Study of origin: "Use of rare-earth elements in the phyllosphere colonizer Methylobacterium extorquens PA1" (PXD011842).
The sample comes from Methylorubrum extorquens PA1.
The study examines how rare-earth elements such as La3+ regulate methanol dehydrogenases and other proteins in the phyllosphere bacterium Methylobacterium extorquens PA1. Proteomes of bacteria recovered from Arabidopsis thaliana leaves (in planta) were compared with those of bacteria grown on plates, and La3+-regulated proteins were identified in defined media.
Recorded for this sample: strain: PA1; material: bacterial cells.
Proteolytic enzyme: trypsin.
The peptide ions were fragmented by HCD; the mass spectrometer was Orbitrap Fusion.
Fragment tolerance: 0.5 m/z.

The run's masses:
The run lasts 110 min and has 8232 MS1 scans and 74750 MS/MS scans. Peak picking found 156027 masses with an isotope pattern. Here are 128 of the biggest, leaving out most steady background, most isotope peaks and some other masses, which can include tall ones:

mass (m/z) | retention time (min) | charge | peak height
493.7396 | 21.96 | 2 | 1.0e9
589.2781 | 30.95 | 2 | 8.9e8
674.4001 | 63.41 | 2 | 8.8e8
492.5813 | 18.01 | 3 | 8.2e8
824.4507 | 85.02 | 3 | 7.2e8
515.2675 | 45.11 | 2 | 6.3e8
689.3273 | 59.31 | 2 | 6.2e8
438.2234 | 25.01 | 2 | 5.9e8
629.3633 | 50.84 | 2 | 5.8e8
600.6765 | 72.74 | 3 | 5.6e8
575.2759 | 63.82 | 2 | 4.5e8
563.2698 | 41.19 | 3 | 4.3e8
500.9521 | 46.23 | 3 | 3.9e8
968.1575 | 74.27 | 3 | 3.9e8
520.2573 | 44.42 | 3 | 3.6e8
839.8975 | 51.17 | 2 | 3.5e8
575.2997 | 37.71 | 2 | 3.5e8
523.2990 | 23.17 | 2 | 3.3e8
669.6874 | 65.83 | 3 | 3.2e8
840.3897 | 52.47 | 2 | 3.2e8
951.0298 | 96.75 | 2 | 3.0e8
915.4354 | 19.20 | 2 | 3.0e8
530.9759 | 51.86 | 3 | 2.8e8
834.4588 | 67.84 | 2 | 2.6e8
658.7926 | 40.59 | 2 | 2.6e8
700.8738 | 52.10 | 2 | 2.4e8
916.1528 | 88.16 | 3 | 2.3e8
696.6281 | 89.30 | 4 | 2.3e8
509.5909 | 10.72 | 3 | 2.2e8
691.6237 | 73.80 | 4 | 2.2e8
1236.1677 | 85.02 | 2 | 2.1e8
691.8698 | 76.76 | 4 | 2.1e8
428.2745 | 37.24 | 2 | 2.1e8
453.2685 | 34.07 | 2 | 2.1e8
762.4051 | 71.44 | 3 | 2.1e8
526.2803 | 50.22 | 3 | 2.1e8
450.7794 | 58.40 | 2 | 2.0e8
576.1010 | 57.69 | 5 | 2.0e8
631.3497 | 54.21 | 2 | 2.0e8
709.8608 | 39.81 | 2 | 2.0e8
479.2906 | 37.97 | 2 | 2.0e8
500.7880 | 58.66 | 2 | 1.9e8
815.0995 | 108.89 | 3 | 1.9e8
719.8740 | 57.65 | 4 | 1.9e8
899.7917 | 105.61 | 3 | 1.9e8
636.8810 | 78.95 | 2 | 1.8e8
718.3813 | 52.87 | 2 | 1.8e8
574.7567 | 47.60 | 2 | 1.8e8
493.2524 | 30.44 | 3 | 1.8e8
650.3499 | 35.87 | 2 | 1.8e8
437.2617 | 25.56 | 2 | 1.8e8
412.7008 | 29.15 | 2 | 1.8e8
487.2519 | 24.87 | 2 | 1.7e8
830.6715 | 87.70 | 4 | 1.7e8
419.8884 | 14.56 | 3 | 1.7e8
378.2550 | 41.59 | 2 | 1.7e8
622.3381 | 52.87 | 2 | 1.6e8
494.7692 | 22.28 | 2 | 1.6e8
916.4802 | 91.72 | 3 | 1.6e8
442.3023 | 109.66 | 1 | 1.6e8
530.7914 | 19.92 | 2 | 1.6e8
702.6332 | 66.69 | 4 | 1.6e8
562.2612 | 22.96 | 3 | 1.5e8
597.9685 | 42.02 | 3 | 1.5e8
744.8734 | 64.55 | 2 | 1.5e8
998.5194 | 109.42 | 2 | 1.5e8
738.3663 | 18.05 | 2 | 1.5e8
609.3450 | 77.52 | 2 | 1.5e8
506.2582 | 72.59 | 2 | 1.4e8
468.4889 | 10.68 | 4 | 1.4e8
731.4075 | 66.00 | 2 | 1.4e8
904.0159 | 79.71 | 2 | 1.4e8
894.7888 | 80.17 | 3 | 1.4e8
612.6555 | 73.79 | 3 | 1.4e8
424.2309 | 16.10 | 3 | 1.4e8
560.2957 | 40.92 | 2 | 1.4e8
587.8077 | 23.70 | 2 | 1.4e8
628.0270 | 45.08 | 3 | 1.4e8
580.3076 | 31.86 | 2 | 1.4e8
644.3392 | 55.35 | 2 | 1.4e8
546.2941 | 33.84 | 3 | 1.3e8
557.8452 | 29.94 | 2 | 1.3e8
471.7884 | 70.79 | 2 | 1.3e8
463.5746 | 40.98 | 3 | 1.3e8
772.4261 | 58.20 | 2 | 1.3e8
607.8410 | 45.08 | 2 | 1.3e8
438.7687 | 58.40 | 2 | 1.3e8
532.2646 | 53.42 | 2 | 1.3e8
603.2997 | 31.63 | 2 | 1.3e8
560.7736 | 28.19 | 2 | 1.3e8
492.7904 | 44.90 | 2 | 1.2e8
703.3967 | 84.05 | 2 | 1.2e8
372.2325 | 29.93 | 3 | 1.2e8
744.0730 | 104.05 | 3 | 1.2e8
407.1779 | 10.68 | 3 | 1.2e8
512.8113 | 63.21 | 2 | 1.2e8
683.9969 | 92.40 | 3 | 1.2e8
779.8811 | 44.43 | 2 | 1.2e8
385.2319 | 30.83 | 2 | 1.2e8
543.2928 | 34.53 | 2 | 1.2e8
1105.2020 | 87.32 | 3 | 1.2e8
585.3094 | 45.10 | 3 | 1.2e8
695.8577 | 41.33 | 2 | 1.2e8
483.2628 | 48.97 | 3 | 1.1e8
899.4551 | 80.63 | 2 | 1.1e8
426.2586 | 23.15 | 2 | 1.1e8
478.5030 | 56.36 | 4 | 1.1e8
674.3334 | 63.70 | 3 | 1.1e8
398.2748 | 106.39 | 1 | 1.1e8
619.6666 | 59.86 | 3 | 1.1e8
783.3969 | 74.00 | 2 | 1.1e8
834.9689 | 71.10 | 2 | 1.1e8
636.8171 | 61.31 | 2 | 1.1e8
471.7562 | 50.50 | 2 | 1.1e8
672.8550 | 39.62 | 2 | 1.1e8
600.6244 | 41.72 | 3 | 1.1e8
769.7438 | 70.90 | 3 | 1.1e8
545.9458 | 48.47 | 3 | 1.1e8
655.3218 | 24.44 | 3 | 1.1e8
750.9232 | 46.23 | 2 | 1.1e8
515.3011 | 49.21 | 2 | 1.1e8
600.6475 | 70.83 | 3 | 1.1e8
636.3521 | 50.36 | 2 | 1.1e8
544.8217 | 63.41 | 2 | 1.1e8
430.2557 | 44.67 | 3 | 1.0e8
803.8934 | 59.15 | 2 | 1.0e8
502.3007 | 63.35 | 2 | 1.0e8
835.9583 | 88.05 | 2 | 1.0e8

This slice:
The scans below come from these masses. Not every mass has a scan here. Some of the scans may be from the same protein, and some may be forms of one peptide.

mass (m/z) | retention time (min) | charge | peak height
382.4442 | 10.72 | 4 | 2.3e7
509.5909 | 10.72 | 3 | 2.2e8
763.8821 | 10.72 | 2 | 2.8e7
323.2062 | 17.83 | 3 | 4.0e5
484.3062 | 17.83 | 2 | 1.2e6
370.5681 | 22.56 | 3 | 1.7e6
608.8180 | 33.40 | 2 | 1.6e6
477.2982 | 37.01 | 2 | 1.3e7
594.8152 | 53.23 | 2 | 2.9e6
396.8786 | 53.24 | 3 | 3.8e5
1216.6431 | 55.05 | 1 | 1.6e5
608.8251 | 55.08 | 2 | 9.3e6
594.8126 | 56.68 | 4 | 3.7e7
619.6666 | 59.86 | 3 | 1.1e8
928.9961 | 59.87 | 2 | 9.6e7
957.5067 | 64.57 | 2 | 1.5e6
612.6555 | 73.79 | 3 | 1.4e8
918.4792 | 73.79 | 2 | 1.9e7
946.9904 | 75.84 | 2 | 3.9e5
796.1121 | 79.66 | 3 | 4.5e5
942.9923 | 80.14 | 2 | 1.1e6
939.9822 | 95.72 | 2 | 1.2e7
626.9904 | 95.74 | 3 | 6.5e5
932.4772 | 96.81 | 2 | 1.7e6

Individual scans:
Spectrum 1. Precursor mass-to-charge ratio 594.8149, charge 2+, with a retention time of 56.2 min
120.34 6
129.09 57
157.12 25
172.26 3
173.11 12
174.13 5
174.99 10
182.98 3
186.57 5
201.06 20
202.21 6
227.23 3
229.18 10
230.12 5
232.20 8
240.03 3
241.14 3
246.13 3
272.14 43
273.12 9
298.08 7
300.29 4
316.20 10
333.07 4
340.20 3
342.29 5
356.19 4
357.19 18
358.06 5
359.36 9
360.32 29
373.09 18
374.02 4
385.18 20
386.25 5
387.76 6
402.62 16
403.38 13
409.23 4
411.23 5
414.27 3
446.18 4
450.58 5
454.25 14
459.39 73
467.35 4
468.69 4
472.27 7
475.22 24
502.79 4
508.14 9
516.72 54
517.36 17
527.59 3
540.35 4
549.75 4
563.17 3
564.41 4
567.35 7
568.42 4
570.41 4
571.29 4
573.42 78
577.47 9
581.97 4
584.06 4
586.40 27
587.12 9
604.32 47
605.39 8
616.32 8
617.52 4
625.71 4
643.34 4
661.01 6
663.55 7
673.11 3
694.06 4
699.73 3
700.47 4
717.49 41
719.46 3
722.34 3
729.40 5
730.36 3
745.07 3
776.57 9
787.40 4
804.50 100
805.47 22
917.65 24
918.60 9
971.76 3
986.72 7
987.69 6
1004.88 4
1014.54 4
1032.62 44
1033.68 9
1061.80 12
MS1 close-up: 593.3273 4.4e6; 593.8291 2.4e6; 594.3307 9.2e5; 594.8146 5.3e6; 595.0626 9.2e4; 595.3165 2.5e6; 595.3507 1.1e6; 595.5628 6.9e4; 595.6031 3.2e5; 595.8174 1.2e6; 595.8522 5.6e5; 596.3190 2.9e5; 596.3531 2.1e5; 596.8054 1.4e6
Candidates:
1) (carb)-IDLSLEDKGR: very likely
Protein: Cyclic nucleotide-binding domain-containing protein (eshA, A0A1P8QJB3, Methylorubrum extorquens)
Peak labels: 232.20: y2 | 360.32: y3 | 475.22: y4 | 604.32: y5 | 717.49: y6 | 359.36: y6²⁺ | 804.50: y7 | 917.65: y8 | 459.39: y8²⁺ | 1032.62: y9 | 516.72: y9²⁺ | 157.12: b1 | 272.14: b2 | 385.18: b3 | 472.27: b4 | 342.29: y3-H2O | 700.47: y6-NH3 | 787.40: y7-NH3 | 454.25: b4-H2O | 567.35: b5-H2O | 129.09: a1 | 357.19: a3 | 386.25: b3 isotope | 605.39: y5 isotope | 805.47: y7 isotope | 918.60: y8 isotope | 1033.68: y9 isotope

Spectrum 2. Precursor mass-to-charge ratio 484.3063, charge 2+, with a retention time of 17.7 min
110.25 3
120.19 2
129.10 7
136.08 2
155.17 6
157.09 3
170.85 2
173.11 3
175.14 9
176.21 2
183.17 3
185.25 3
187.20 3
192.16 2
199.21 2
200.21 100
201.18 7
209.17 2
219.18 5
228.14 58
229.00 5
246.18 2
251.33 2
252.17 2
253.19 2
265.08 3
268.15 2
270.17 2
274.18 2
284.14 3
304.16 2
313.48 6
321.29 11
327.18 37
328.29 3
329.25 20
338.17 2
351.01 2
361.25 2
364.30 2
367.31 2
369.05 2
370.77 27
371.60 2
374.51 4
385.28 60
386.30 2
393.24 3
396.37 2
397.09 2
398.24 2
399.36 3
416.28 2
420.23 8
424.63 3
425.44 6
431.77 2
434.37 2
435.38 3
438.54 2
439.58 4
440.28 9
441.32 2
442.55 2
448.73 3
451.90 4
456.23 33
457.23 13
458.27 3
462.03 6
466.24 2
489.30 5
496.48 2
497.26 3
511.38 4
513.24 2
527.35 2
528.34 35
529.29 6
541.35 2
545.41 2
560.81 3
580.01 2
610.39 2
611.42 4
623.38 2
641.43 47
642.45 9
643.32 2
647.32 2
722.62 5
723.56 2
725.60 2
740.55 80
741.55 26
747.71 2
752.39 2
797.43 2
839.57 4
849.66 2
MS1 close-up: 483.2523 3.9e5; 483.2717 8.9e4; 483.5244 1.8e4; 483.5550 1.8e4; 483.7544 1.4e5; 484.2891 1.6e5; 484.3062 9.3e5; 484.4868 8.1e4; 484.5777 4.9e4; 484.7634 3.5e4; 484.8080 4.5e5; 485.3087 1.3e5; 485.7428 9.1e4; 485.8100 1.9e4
Candidates:
1) (cam)-AVVLAKPGR: very likely
Protein: Cyclic nucleotide-binding domain-containing protein (eshA, A0A1P8QJB3, Methylorubrum extorquens)
Peak labels: 175.14: y1 | 329.25: y3 | 528.34: y5 | 641.43: y6 | 321.29: y6²⁺ | 740.55: y7 | 370.77: y7²⁺ | 839.57: y8 | 129.10: b1 | 228.14: b2 | 327.18: b3 | 440.28: b4 | 511.38: b5 | 157.09: y1-H2O | 200.21: a2 | 441.32: b4 isotope | 529.29: y5 isotope | 642.45: y6 isotope | 741.55: y7 isotope

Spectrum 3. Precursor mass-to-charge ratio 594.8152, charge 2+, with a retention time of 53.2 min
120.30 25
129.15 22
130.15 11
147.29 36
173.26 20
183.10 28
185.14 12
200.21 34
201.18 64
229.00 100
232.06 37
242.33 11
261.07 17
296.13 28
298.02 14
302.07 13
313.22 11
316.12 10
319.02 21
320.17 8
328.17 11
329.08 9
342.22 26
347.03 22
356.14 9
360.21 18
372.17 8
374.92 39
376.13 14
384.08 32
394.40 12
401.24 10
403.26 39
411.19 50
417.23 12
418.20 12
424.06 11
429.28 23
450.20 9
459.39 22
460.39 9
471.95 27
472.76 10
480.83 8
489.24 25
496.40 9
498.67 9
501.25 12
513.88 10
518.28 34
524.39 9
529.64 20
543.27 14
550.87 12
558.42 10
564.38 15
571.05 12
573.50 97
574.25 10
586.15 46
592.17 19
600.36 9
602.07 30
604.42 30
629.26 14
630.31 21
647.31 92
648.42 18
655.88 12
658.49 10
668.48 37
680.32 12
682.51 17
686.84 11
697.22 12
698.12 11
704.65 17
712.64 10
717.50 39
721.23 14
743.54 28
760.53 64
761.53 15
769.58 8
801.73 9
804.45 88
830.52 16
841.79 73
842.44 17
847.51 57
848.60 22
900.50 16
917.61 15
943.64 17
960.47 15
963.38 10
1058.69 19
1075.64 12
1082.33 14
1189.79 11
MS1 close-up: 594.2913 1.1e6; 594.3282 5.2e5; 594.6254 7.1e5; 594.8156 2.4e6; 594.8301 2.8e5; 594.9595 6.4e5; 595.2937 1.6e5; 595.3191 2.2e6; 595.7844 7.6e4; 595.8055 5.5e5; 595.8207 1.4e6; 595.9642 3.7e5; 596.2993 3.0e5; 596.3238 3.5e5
Candidates:
1) IDLSLEDK(carb)GR: very likely
Protein: Cyclic nucleotide-binding domain-containing protein (eshA, A0A1P8QJB3, Methylorubrum extorquens)
Peak labels: 232.06: y2 | 403.26: y3 | 518.28: y4 | 647.31: y5 | 760.53: y6 | 847.51: y7 | 960.47: y8 | 480.83: y8²⁺ | 1075.64: y9 | 229.00: b2 | 342.22: b3 | 429.28: b4 | 501.25: y4-NH3 | 411.19: b4-H2O | 524.39: b5-H2O | 201.18: a2 | 401.24: a4 | 586.15: prec-H2O²⁺ | 648.42: y5 isotope | 761.53: y6 isotope | 848.60: y7 isotope

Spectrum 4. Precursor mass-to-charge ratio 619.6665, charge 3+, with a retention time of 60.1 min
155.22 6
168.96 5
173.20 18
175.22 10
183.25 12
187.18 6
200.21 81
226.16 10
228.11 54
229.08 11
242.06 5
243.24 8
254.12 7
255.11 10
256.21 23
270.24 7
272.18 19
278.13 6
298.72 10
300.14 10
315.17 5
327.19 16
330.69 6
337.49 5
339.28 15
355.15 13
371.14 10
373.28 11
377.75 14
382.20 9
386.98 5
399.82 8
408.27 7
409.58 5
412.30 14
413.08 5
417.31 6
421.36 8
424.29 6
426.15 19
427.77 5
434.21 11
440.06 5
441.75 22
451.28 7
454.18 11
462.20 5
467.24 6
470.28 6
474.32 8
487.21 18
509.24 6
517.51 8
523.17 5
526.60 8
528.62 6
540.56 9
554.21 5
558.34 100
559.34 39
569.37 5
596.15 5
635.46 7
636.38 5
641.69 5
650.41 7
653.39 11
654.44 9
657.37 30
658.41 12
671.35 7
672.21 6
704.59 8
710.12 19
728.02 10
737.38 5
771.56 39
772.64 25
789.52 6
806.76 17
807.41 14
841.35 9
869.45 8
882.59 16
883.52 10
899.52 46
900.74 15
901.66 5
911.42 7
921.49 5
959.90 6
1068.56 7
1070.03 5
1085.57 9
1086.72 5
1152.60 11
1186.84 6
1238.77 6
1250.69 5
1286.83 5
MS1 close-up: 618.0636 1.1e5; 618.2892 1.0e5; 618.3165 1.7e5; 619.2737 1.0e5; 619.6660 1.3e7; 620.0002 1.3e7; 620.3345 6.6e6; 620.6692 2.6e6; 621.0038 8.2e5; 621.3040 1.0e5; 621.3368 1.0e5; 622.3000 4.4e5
Candidates:
1) NLATATVTSVQNVANTPR: near certain
Protein: Cyclic nucleotide-binding domain-containing protein (eshA, A0A1P8QJB3, Methylorubrum extorquens)
Peak labels: 175.22: y1 | 272.18: y2 | 373.28: y3 | 187.18: y3²⁺ | 487.21: y4 | 558.34: y5 | 657.37: y6 | 771.56: y7 | 899.52: y8 | 1085.57: y10 | 228.11: b2 | 671.35: b7 | 650.41: b13²⁺ | 355.15: y3-H2O | 470.28: y4-NH3 | 382.20: b4-H2O | 454.18: b5-NH3 | 653.39: b7-H2O | 421.36: b9-H2O²⁺ | 200.21: a2 | 559.34: y5 isotope | 658.41: y6 isotope | 772.64: y7 isotope

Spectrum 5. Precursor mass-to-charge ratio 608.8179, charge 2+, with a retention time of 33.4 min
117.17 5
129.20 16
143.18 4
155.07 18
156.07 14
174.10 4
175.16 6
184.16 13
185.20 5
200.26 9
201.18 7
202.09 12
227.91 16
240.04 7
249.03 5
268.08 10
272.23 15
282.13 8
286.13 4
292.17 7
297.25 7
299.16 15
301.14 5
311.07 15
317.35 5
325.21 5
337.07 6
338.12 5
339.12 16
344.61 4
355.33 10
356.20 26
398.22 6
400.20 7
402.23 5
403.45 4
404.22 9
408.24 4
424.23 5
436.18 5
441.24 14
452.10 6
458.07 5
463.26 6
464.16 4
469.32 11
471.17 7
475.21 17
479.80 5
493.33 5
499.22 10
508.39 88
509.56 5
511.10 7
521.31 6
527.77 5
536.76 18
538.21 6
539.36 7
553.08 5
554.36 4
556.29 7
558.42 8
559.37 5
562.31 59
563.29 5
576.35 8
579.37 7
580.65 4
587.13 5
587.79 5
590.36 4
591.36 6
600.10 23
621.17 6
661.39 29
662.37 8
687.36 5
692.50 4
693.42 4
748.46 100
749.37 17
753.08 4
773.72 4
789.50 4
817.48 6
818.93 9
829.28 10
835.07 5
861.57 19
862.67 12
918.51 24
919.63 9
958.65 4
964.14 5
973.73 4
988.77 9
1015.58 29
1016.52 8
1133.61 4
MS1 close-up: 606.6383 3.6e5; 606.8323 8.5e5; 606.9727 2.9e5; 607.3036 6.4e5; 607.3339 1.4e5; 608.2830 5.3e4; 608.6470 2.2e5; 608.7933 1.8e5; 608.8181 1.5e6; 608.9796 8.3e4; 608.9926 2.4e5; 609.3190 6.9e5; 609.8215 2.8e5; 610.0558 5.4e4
Candidates:
1) (cam)-SGPGLSVSASAAR: very likely
Protein: Cyclic nucleotide-binding domain-containing protein (eshA, A0A1P8QJB3, Methylorubrum extorquens)
Peak labels: 175.16: y1 | 317.35: y3 | 404.22: y4 | 475.21: y5 | 562.31: y6 | 661.39: y7 | 748.46: y8 | 861.57: y9 | 918.51: y10 | 1015.58: y11 | 508.39: y11²⁺ | 536.76: y12²⁺ | 202.09: b2 | 299.16: b3 | 356.20: b4 | 469.32: b5 | 556.29: b6 | 184.16: b2-H2O | 339.12: b4-NH3 | 538.21: b6-H2O | 117.17: a1 | 174.10: a2 | 441.24: a5 | 600.10: prec-H2O²⁺ | 563.29: y6 isotope | 662.37: y7 isotope | 749.37: y8 isotope | 862.67: y9 isotope | 919.63: y10 isotope | 1016.52: y11 isotope

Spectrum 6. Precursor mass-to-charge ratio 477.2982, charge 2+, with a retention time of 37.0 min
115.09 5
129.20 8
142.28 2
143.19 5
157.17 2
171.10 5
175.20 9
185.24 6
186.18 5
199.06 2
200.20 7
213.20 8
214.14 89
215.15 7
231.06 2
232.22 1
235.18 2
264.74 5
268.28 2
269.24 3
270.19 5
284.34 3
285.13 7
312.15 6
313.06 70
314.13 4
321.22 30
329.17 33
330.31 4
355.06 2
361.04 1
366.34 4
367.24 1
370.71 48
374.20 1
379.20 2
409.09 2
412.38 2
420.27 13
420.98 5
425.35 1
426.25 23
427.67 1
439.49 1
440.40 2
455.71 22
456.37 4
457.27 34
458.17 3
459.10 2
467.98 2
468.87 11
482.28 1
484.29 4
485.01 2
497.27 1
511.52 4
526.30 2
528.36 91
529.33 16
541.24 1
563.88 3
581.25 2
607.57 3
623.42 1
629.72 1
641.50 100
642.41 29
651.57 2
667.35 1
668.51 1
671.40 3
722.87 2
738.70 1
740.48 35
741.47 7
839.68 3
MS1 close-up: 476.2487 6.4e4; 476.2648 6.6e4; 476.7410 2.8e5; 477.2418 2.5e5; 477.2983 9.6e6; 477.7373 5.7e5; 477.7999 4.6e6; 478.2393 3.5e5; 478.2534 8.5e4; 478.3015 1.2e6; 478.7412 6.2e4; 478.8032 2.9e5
Relative to scan 2, this peptide measures about 14.02 Da lighter. Recurring here: that scan's y1, y3, y5, y6, y6²⁺, y7, y7²⁺ and y8. Moved by the same mass: that scan's b1 to 115.09, b2 to 214.14, b3 to 313.06, b4 to 426.25.
Candidates:
1) (carb)-AVVLAKPGR: very likely
Protein: Cyclic nucleotide-binding domain-containing protein (eshA, A0A1P8QJB3, Methylorubrum extorquens)
Peak labels: 175.20: y1 | 329.17: y3 | 457.27: y4 | 528.36: y5 | 264.74: y5²⁺ | 641.50: y6 | 321.22: y6²⁺ | 740.48: y7 | 370.71: y7²⁺ | 839.68: y8 | 420.27: y8²⁺ | 115.09: b1 | 214.14: b2 | 313.06: b3 | 426.25: b4 | 157.17: y1-H2O | 312.15: y3-NH3 | 285.13: a3 | 458.17: y4 isotope | 529.33: y5 isotope | 642.41: y6 isotope | 741.47: y7 isotope

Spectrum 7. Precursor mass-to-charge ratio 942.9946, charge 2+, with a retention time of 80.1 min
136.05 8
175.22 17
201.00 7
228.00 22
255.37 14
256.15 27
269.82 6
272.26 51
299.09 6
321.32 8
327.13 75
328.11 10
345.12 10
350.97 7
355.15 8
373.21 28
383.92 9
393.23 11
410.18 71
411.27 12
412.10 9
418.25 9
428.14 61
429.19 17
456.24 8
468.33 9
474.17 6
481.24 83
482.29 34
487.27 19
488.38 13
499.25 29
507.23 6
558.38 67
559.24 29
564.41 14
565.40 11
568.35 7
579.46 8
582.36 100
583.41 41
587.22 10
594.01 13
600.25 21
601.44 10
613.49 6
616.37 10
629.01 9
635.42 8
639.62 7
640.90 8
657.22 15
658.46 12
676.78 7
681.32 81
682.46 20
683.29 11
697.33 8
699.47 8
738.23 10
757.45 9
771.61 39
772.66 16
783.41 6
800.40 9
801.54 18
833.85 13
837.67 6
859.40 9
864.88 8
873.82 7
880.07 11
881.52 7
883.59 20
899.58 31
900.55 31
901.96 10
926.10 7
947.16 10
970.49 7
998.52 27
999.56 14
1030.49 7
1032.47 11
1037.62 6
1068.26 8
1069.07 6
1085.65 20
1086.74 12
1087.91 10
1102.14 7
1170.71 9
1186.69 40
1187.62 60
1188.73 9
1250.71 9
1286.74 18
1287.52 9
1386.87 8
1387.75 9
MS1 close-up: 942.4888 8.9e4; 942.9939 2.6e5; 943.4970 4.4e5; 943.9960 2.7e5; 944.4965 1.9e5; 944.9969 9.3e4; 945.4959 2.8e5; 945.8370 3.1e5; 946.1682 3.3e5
Compared with scan 4, this peptide measures about 28.00 Da heavier. The peaks in common include scan 4's y2, y3, y4, y5, y6, y7, y8 and y10. Shifted by that mass: scan 4's b2 to 256.15, b7 to 699.47.
Candidates:
1) (fo)-NLATATVTSVQNVANTPR: very likely
Protein: Cyclic nucleotide-binding domain-containing protein (eshA, A0A1P8QJB3, Methylorubrum extorquens)
Peak labels: 175.22: y1 | 272.26: y2 | 373.21: y3 | 487.27: y4 | 558.38: y5 | 657.22: y6 | 771.61: y7 | 899.58: y8 | 998.52: y9 | 1085.65: y10 | 1186.69: y11 | 594.01: y11²⁺ | 1386.87: y13 | 256.15: b2 | 327.13: b3 | 428.14: b4 | 499.25: b5 | 600.25: b6 | 699.47: b7 | 800.40: b8 | 355.15: y3-H2O | 881.52: y8-H2O | 410.18: b4-H2O | 481.24: b5-H2O | 582.36: b6-H2O | 681.32: b7-H2O | 783.41: b8-NH3 | 228.00: a2 | 299.09: a3 | 429.19: b4 isotope | 482.29: b5-H2O isotope | 559.24: y5 isotope | 583.41: b6-H2O isotope | 601.44: b6 isotope | 772.66: y7 isotope | 999.56: y9 isotope | 1086.74: y10 isotope

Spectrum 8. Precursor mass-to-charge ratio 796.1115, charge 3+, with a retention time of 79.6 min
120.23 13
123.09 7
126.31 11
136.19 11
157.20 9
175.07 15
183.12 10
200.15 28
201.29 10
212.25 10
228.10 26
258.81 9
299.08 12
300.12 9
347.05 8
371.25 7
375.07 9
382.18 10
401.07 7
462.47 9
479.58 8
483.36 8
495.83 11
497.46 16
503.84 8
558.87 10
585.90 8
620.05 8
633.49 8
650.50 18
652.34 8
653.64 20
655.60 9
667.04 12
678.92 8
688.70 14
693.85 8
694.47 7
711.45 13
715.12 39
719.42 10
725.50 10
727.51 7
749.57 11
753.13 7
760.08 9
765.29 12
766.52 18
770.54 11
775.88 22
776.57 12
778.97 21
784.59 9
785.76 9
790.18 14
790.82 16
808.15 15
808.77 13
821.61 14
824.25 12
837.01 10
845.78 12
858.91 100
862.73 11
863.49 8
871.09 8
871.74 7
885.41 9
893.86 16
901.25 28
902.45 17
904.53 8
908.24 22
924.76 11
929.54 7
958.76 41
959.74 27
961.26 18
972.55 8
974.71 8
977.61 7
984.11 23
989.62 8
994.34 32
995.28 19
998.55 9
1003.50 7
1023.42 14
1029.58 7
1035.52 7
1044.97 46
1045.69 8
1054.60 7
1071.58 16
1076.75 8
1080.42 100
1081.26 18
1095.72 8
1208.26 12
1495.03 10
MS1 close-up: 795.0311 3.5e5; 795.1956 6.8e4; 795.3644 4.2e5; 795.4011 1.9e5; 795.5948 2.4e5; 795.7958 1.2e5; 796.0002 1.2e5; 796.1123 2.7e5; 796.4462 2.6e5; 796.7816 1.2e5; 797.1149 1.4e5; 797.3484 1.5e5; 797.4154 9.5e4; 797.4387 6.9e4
Against scan 4, the neutral mass is about 529.33 Da heavier. Recurring here: that scan's b2, b13²⁺ and y1.
Candidates:
1) NLATATVTSVQNVANTPRFLLR: near certain
Protein: Cyclic nucleotide-binding domain-containing protein (eshA, A0A1P8QJB3, Methylorubrum extorquens)
Peak labels: 175.07: y1 | 715.12: y12²⁺ | 808.15: y14²⁺ | 858.91: y15²⁺ | 908.24: y16²⁺ | 958.76: y17²⁺ | 994.34: y18²⁺ | 1044.97: y19²⁺ | 1080.42: y20²⁺ | 228.10: b2 | 299.08: b3 | 650.50: b13²⁺ | 885.41: y7-NH3 | 998.55: y8-H2O | 1035.52: y19-H2O²⁺ | 382.18: b4-H2O | 200.15: a2 | 784.59: b16-H2O²⁺ or y6-NH3 | 790.18: prec-H2O³⁺ | 120.23: imm F

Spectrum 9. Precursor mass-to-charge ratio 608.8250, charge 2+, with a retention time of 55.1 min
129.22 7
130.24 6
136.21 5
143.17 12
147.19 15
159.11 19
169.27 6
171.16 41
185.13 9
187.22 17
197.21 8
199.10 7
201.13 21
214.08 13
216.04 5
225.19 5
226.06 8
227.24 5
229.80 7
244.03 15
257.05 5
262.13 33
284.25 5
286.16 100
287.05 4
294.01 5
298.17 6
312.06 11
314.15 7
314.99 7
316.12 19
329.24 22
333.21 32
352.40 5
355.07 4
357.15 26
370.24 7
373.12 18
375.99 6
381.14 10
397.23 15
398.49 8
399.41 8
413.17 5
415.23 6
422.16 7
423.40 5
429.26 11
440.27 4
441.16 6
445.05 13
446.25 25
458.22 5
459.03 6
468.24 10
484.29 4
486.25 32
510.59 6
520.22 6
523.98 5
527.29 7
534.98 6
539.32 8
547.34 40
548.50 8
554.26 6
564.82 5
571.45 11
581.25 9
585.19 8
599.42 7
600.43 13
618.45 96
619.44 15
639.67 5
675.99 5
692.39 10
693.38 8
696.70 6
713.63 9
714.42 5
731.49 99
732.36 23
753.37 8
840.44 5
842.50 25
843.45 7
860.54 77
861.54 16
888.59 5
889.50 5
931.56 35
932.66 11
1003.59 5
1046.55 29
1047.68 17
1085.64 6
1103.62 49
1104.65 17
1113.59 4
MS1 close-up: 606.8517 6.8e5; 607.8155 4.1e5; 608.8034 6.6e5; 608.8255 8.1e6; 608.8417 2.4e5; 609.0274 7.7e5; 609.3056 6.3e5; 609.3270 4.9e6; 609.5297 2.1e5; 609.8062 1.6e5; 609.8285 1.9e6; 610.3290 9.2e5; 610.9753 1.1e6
Candidates:
1) LGDAELATLADK: near certain
Protein: Cyclic nucleotide-binding domain-containing protein (eshA, A0A1P8QJB3, Methylorubrum extorquens)
Peak labels: 147.19: y1 | 262.13: y2 | 333.21: y3 | 446.25: y4 | 547.34: y5 | 618.45: y6 | 731.49: y7 | 860.54: y8 | 931.56: y9 | 1046.55: y10 | 1103.62: y11 | 171.16: b2 | 286.16: b3 | 357.15: b4 | 486.25: b5 | 599.42: b6 | 129.22: y1-H2O | 316.12: y3-NH3 | 429.26: y4-NH3 | 842.50: y8-H2O | 1085.64: y11-H2O | 468.24: b5-H2O | 581.25: b6-H2O | 753.37: b8-H2O | 143.17: a2 | 329.24: a4 | 458.22: a5 | 548.50: y5 isotope | 619.44: y6 isotope | 732.36: y7 isotope | 861.54: y8 isotope | 932.66: y9 isotope | 1047.68: y10 isotope | 1104.65: y11 isotope

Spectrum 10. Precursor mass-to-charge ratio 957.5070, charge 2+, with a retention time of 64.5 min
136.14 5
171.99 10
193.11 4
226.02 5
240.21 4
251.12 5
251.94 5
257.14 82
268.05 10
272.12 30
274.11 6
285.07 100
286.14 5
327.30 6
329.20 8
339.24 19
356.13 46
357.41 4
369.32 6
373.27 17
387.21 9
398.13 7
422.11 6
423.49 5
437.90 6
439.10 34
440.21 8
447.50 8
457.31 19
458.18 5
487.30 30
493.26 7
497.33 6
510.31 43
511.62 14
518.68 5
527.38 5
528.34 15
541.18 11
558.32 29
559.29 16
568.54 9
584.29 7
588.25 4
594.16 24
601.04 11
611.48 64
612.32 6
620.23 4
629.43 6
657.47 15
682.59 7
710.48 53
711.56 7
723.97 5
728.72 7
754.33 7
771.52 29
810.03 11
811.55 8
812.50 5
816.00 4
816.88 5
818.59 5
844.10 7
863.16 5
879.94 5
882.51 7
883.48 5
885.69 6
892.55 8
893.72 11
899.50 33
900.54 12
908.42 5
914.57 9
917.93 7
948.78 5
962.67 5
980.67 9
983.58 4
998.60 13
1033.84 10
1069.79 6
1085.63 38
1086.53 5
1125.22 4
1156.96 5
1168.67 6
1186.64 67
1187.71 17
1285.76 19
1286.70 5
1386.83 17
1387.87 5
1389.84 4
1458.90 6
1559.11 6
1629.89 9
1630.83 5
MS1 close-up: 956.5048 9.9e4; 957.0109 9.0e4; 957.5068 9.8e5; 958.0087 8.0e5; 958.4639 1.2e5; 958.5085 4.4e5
Against scan 4, this peptide measures about 57.02 Da heavier. The peaks in common include scan 4's y2, y3, y4, y5, y6, y7, y8 and y10. Moved by the same mass: that scan's b2 to 285.07.
Candidates:
1) (cam)-NLATATVTSVQNVANTPR: likely
Protein: Cyclic nucleotide-binding domain-containing protein (eshA, A0A1P8QJB3, Methylorubrum extorquens), if the peptide is right
Peak labels: 272.12: y2 | 373.27: y3 | 487.30: y4 | 558.32: y5 | 657.47: y6 | 771.52: y7 | 899.50: y8 | 998.60: y9 | 1085.63: y10 | 1186.64: y11 | 594.16: y11²⁺ | 1285.76: y12 | 1386.83: y13 | 1629.89: y16 | 171.99: b1 | 285.07: b2 | 356.13: b3 | 457.31: b4 | 528.34: b5 | 629.43: b6 | 754.33: y7-NH3 | 882.51: y8-NH3 | 980.67: y9-H2O | 1168.67: y11-H2O | 268.05: b2-NH3 | 339.24: b3-NH3 | 510.31: b5-H2O | 611.48: b6-H2O | 710.48: b7-H2O | 811.55: b8-H2O | 257.14: a2 | 458.18: b4 isotope | 883.48: y8-NH3 isotope | 900.54: y8 isotope | 1086.53: y10 isotope | 1187.71: y11 isotope | 1286.70: y12 isotope | 1387.87: y13 isotope | 1630.83: y16 isotope

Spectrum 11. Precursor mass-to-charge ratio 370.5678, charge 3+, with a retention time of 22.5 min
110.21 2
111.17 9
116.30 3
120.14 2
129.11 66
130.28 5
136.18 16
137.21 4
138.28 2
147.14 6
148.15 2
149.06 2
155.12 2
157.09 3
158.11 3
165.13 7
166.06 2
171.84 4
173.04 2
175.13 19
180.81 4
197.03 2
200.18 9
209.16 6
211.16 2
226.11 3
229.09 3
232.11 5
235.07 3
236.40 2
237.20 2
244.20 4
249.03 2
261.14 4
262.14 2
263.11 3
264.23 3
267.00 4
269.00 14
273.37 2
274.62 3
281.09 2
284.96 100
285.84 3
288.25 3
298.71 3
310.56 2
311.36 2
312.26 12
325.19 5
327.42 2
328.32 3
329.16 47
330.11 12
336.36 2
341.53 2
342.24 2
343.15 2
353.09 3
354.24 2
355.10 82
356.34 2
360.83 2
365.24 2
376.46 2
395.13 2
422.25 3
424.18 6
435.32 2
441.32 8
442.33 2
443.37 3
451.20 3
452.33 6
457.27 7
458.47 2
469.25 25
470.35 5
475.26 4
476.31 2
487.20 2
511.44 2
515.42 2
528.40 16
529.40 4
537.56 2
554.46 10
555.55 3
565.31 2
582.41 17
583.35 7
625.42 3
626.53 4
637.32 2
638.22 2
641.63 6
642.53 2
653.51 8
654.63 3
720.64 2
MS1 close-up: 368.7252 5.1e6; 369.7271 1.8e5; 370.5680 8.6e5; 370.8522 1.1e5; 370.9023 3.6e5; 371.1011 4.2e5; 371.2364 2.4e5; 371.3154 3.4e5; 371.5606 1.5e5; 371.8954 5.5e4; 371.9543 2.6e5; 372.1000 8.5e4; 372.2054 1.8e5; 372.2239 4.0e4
Relative to scan 6, the neutral mass is about 156.10 Da heavier. Recurring here: that scan's y1, y3, y4 and y5. Moved by the same mass: that scan's b3 to 469.25 (b4 here), b4 to 582.41 (b5 here).
Candidates:
1) (carb)-RAVVLAKPGR: likely
Protein: Cyclic nucleotide-binding domain-containing protein (eshA, A0A1P8QJB3, Methylorubrum extorquens), if the peptide is right
Peak labels: 175.13: y1 | 232.11: y2 | 329.16: y3 | 457.27: y4 | 528.40: y5 | 200.18: b1 | 136.18: b2²⁺ | 469.25: b4 | 582.41: b5 | 653.51: b6 | 441.32: a4 | 312.26: y3-NH3 or y6-H2O²⁺ | 470.35: b4 isotope | 529.40: y5 isotope | 583.35: b5 isotope | 654.63: b6 isotope

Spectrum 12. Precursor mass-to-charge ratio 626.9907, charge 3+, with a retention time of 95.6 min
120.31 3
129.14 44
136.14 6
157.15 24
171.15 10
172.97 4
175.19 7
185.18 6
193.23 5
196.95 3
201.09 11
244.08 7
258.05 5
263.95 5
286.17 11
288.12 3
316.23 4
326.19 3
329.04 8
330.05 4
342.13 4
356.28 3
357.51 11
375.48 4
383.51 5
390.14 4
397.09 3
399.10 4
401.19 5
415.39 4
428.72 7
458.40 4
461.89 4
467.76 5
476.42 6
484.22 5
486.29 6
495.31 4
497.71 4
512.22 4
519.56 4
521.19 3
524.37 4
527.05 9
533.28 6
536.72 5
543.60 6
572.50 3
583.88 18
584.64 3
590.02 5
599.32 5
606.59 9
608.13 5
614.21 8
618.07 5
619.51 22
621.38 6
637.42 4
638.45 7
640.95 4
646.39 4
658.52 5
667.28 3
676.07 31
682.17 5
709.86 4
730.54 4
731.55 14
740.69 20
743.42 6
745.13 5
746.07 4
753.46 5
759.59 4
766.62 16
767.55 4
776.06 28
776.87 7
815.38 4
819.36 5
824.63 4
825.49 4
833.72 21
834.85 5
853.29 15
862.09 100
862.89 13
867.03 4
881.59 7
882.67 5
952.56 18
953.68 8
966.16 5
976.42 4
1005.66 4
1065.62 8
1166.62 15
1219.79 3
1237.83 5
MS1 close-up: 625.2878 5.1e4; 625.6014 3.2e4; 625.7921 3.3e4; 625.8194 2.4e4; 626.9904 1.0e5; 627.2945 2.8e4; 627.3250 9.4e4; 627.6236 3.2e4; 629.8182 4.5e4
Candidates:
1) (carb)-LGDAELATLADKFTQSR: very likely
Protein: Cyclic nucleotide-binding domain-containing protein (eshA, A0A1P8QJB3, Methylorubrum extorquens)
Peak labels: 175.19: y1 | 638.45: y5 | 881.59: y7 | 952.56: y8 | 1065.62: y9 | 1166.62: y10 | 583.88: y10²⁺ | 619.51: y11²⁺ | 676.07: y12²⁺ | 740.69: y13²⁺ | 776.06: y14²⁺ | 833.72: y15²⁺ | 862.09: y16²⁺ | 157.15: b1 | 329.04: b3 | 357.51: b7²⁺ | 731.55: y13-H2O²⁺ | 129.14: a1 | 853.29: b16²⁺ or y16-H2O²⁺ | 953.68: y8 isotope

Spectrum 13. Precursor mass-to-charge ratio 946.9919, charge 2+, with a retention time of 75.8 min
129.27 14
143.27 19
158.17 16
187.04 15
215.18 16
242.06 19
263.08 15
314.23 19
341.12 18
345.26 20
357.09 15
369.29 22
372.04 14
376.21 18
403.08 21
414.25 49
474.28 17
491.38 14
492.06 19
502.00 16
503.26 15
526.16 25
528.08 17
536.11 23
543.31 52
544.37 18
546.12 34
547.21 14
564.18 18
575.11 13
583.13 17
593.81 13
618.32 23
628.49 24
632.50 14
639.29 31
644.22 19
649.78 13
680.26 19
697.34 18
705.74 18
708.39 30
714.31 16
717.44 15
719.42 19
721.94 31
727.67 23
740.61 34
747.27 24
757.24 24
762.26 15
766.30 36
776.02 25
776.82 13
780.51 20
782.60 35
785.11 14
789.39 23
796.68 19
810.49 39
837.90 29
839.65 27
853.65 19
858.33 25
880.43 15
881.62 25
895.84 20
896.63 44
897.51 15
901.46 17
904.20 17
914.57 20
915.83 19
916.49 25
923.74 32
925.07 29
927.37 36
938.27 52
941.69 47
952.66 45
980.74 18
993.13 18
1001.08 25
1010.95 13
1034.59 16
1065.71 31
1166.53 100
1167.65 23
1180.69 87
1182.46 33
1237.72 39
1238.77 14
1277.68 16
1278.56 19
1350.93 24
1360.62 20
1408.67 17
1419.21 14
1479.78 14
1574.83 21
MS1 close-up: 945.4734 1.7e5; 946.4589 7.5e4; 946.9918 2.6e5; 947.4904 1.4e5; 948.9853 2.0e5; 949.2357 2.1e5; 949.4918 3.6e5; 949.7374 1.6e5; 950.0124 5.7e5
Compared with scan 12, this peptide measures about 14.02 Da heavier. The peaks in common include scan 12's y7, y8, y9, y10, y13²⁺ and y14²⁺.
Candidates:
1) (cam)-LGDAELATLADKFTQSR: toss-up
Protein: Cyclic nucleotide-binding domain-containing protein (eshA, A0A1P8QJB3, Methylorubrum extorquens), if the peptide is right
Peak labels: 491.38: y4 | 766.30: y6 | 881.62: y7 | 952.66: y8 | 1065.71: y9 | 1166.53: y10 | 1237.72: y11 | 1350.93: y12 | 1479.78: y13 | 740.61: y13²⁺ | 776.02: y14²⁺ | 414.25: b4 | 543.31: b5 | 727.67: b7 | 941.69: b9 | 158.17: y1-NH3 | 474.28: y4-NH3 | 810.49: b8-H2O | 143.27: a1 | 628.49: a6 or b12²⁺ | 938.27: prec-H2O²⁺ | 544.37: b5 isotope | 1167.65: y10 isotope | 1238.77: y11 isotope

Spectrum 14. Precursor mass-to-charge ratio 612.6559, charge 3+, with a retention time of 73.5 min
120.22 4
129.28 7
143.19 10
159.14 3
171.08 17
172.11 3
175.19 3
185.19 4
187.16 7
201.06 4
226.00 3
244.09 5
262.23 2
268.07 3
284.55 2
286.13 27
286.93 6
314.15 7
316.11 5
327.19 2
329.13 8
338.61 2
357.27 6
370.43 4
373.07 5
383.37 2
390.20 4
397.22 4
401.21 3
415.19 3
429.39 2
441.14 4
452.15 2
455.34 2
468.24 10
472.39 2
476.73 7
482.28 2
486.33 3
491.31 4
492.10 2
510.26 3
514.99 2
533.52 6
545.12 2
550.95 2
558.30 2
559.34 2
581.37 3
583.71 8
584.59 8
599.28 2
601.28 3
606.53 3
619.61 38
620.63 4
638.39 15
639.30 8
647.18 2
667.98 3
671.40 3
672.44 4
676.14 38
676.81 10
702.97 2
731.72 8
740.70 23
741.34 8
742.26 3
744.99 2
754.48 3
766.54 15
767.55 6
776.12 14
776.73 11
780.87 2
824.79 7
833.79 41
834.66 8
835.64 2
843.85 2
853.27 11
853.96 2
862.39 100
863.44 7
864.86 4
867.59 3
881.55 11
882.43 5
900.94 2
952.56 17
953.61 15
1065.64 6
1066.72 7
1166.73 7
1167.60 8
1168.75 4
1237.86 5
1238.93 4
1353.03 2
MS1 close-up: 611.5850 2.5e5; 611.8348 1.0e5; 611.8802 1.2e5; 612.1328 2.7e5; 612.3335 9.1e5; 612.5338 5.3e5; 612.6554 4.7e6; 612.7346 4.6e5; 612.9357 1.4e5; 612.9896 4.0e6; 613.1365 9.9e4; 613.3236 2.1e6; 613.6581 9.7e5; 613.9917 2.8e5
Against scan 12, the neutral mass is about 43.00 Da lighter. Recurring here: that scan's y9, y10, y11²⁺, y12²⁺, y13²⁺, y14²⁺, y15²⁺ and y16²⁺. Moved by the same mass: that scan's b3 to 286.13.
Candidates:
1) LGDAELATLADKFTQSR: near certain
Protein: Cyclic nucleotide-binding domain-containing protein (eshA, A0A1P8QJB3, Methylorubrum extorquens)
Peak labels: 175.19: y1 | 262.23: y2 | 390.20: y3 | 491.31: y4 | 638.39: y5 | 766.54: y6 | 881.55: y7 | 952.56: y8 | 1065.64: y9 | 533.52: y9²⁺ | 1166.73: y10 | 1237.86: y11 | 619.61: y11²⁺ | 676.14: y12²⁺ | 740.70: y13²⁺ | 776.12: y14²⁺ | 833.79: y15²⁺ | 862.39: y16²⁺ | 171.08: b2 | 286.13: b3 | 357.27: b4 | 486.33: b5 | 599.28: b6 | 853.27: y16-H2O²⁺ | 581.37: b6-H2O | 143.19: a2 | 120.22: imm F | 639.30: y5 isotope | 767.55: y6 isotope | 882.43: y7 isotope | 1238.93: y11 isotope

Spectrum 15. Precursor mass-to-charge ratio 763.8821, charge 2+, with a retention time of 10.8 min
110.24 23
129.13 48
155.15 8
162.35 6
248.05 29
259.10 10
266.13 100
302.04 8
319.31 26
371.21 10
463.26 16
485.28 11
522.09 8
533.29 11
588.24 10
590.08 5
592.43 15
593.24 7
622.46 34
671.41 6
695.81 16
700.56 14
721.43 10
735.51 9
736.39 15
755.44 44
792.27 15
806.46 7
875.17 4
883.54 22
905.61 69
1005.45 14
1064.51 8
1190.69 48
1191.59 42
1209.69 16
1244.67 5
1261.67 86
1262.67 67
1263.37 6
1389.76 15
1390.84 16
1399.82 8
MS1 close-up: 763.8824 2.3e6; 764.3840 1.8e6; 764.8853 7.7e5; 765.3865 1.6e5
Candidates:
1) HKAGEVIAEEGSSGR: near certain
Protein: Cyclic nucleotide-binding domain-containing protein (eshA, A0A1P8QJB3, Methylorubrum extorquens)
Peak labels: 463.26: y5 | 592.43: y6 | 721.43: y7 | 792.27: y8 | 905.61: y9 | 1190.69: y12 | 1261.67: y13 | 1389.76: y14 | 695.81: y14²⁺ | 266.13: b2 | 622.46: b6 | 735.51: b7 | 806.46: b8 | 1064.51: b10 | 1244.67: y13-NH3 | 319.31: y3 or b3-H2O | 593.24: y6 isotope | 1191.59: y12 isotope | 1262.67: y13 isotope

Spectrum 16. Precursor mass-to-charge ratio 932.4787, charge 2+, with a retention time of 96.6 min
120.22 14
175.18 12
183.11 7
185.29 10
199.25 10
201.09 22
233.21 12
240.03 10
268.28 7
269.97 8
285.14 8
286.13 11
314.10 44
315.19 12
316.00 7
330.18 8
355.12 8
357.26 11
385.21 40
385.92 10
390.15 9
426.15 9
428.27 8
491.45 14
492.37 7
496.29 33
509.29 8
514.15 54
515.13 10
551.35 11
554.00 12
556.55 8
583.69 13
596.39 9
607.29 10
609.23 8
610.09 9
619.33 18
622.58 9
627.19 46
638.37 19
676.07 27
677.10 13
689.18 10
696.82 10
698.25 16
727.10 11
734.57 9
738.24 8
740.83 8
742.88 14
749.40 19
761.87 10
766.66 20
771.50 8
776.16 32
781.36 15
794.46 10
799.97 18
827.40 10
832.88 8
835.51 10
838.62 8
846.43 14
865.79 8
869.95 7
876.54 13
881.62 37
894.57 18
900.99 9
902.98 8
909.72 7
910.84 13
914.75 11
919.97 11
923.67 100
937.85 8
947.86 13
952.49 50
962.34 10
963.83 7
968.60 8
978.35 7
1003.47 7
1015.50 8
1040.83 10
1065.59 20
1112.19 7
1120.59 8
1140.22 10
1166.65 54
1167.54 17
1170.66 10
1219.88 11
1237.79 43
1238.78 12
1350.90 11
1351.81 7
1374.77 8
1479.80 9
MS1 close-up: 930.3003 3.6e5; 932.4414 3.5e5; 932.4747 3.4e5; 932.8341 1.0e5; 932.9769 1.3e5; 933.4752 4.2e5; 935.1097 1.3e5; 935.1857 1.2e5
Relative to scan 14, the neutral mass is about 28.00 Da heavier. Recurring here: that scan's y7, y8, y9, y10, y11, y11²⁺, y12²⁺ and y14²⁺. Shifted by that mass: that scan's b2 to 199.25, b3 to 314.10, b4 to 385.21, b5 to 514.15, b6 to 627.19.
Candidates:
1) (fo)-LGDAELATLADKFTQSR: very likely
Protein: Cyclic nucleotide-binding domain-containing protein (eshA, A0A1P8QJB3, Methylorubrum extorquens)
Peak labels: 175.18: y1 | 390.15: y3 | 491.45: y4 | 638.37: y5 | 881.62: y7 | 952.49: y8 | 1065.59: y9 | 1166.65: y10 | 1237.79: y11 | 619.33: y11²⁺ | 1350.90: y12 | 676.07: y12²⁺ | 1479.80: y13 | 776.16: y14²⁺ | 199.25: b2 | 314.10: b3 | 385.21: b4 | 514.15: b5 | 627.19: b6 | 698.25: b7 | 749.40: y6-NH3 | 496.29: b5-H2O | 609.23: b6-H2O | 781.36: b8-H2O | 894.57: b9-H2O | 286.13: a3 | 357.26: a4 | 771.50: a8 | 923.67: prec-H2O²⁺ | 120.22: imm F | 515.13: b5 isotope | 1167.54: y10 isotope | 1238.78: y11 isotope | 1351.81: y12 isotope

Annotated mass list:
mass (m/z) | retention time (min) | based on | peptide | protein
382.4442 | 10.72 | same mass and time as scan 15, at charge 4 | HKAGEVIAEEGSSGR | eshA
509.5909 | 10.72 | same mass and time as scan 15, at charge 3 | HKAGEVIAEEGSSGR | eshA
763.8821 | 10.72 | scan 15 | HKAGEVIAEEGSSGR | eshA
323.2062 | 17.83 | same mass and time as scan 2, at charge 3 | (cam)-AVVLAKPGR | eshA
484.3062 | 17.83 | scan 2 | (cam)-AVVLAKPGR | eshA
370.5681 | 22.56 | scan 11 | (carb)-RAVVLAKPGR (uncertain) | eshA, if the peptide is right
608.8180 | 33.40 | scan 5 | (cam)-SGPGLSVSASAAR | eshA
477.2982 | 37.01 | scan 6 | (carb)-AVVLAKPGR | eshA
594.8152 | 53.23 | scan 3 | IDLSLEDK(carb)GR | eshA
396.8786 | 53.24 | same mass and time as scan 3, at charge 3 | IDLSLEDK(carb)GR | eshA
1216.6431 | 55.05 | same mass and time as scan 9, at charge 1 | LGDAELATLADK | eshA
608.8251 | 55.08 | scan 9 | LGDAELATLADK | eshA
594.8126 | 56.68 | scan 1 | (carb)-IDLSLEDKGR | eshA
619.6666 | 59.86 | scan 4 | NLATATVTSVQNVANTPR | eshA
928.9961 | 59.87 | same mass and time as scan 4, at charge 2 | NLATATVTSVQNVANTPR | eshA
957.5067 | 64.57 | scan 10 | (cam)-NLATATVTSVQNVANTPR (uncertain) | eshA, if the peptide is right
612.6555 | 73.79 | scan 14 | LGDAELATLADKFTQSR | eshA
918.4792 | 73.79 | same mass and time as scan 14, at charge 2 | LGDAELATLADKFTQSR | eshA
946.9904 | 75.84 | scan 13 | (cam)-LGDAELATLADKFTQSR (uncertain) | eshA, if the peptide is right
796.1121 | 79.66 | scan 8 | NLATATVTSVQNVANTPRFLLR | eshA
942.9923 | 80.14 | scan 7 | (fo)-NLATATVTSVQNVANTPR | eshA
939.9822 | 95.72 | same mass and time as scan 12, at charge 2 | (carb)-LGDAELATLADKFTQSR | eshA
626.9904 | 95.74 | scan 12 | (carb)-LGDAELATLADKFTQSR | eshA
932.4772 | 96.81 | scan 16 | (fo)-LGDAELATLADKFTQSR | eshA

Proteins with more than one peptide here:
- Scans 1, 2, 3, 4, 5, 6, 7, 8, 9, 12, 14, 15 and 16: 8 peptides of Cyclic nucleotide-binding domain-containing protein (eshA, A0A1P8QJB3, Methylorubrum extorquens). These scans cover residues 2-36, 54-72 and 88-119 of its 463 residues. Scans 10, 11 and 13 may belong here too.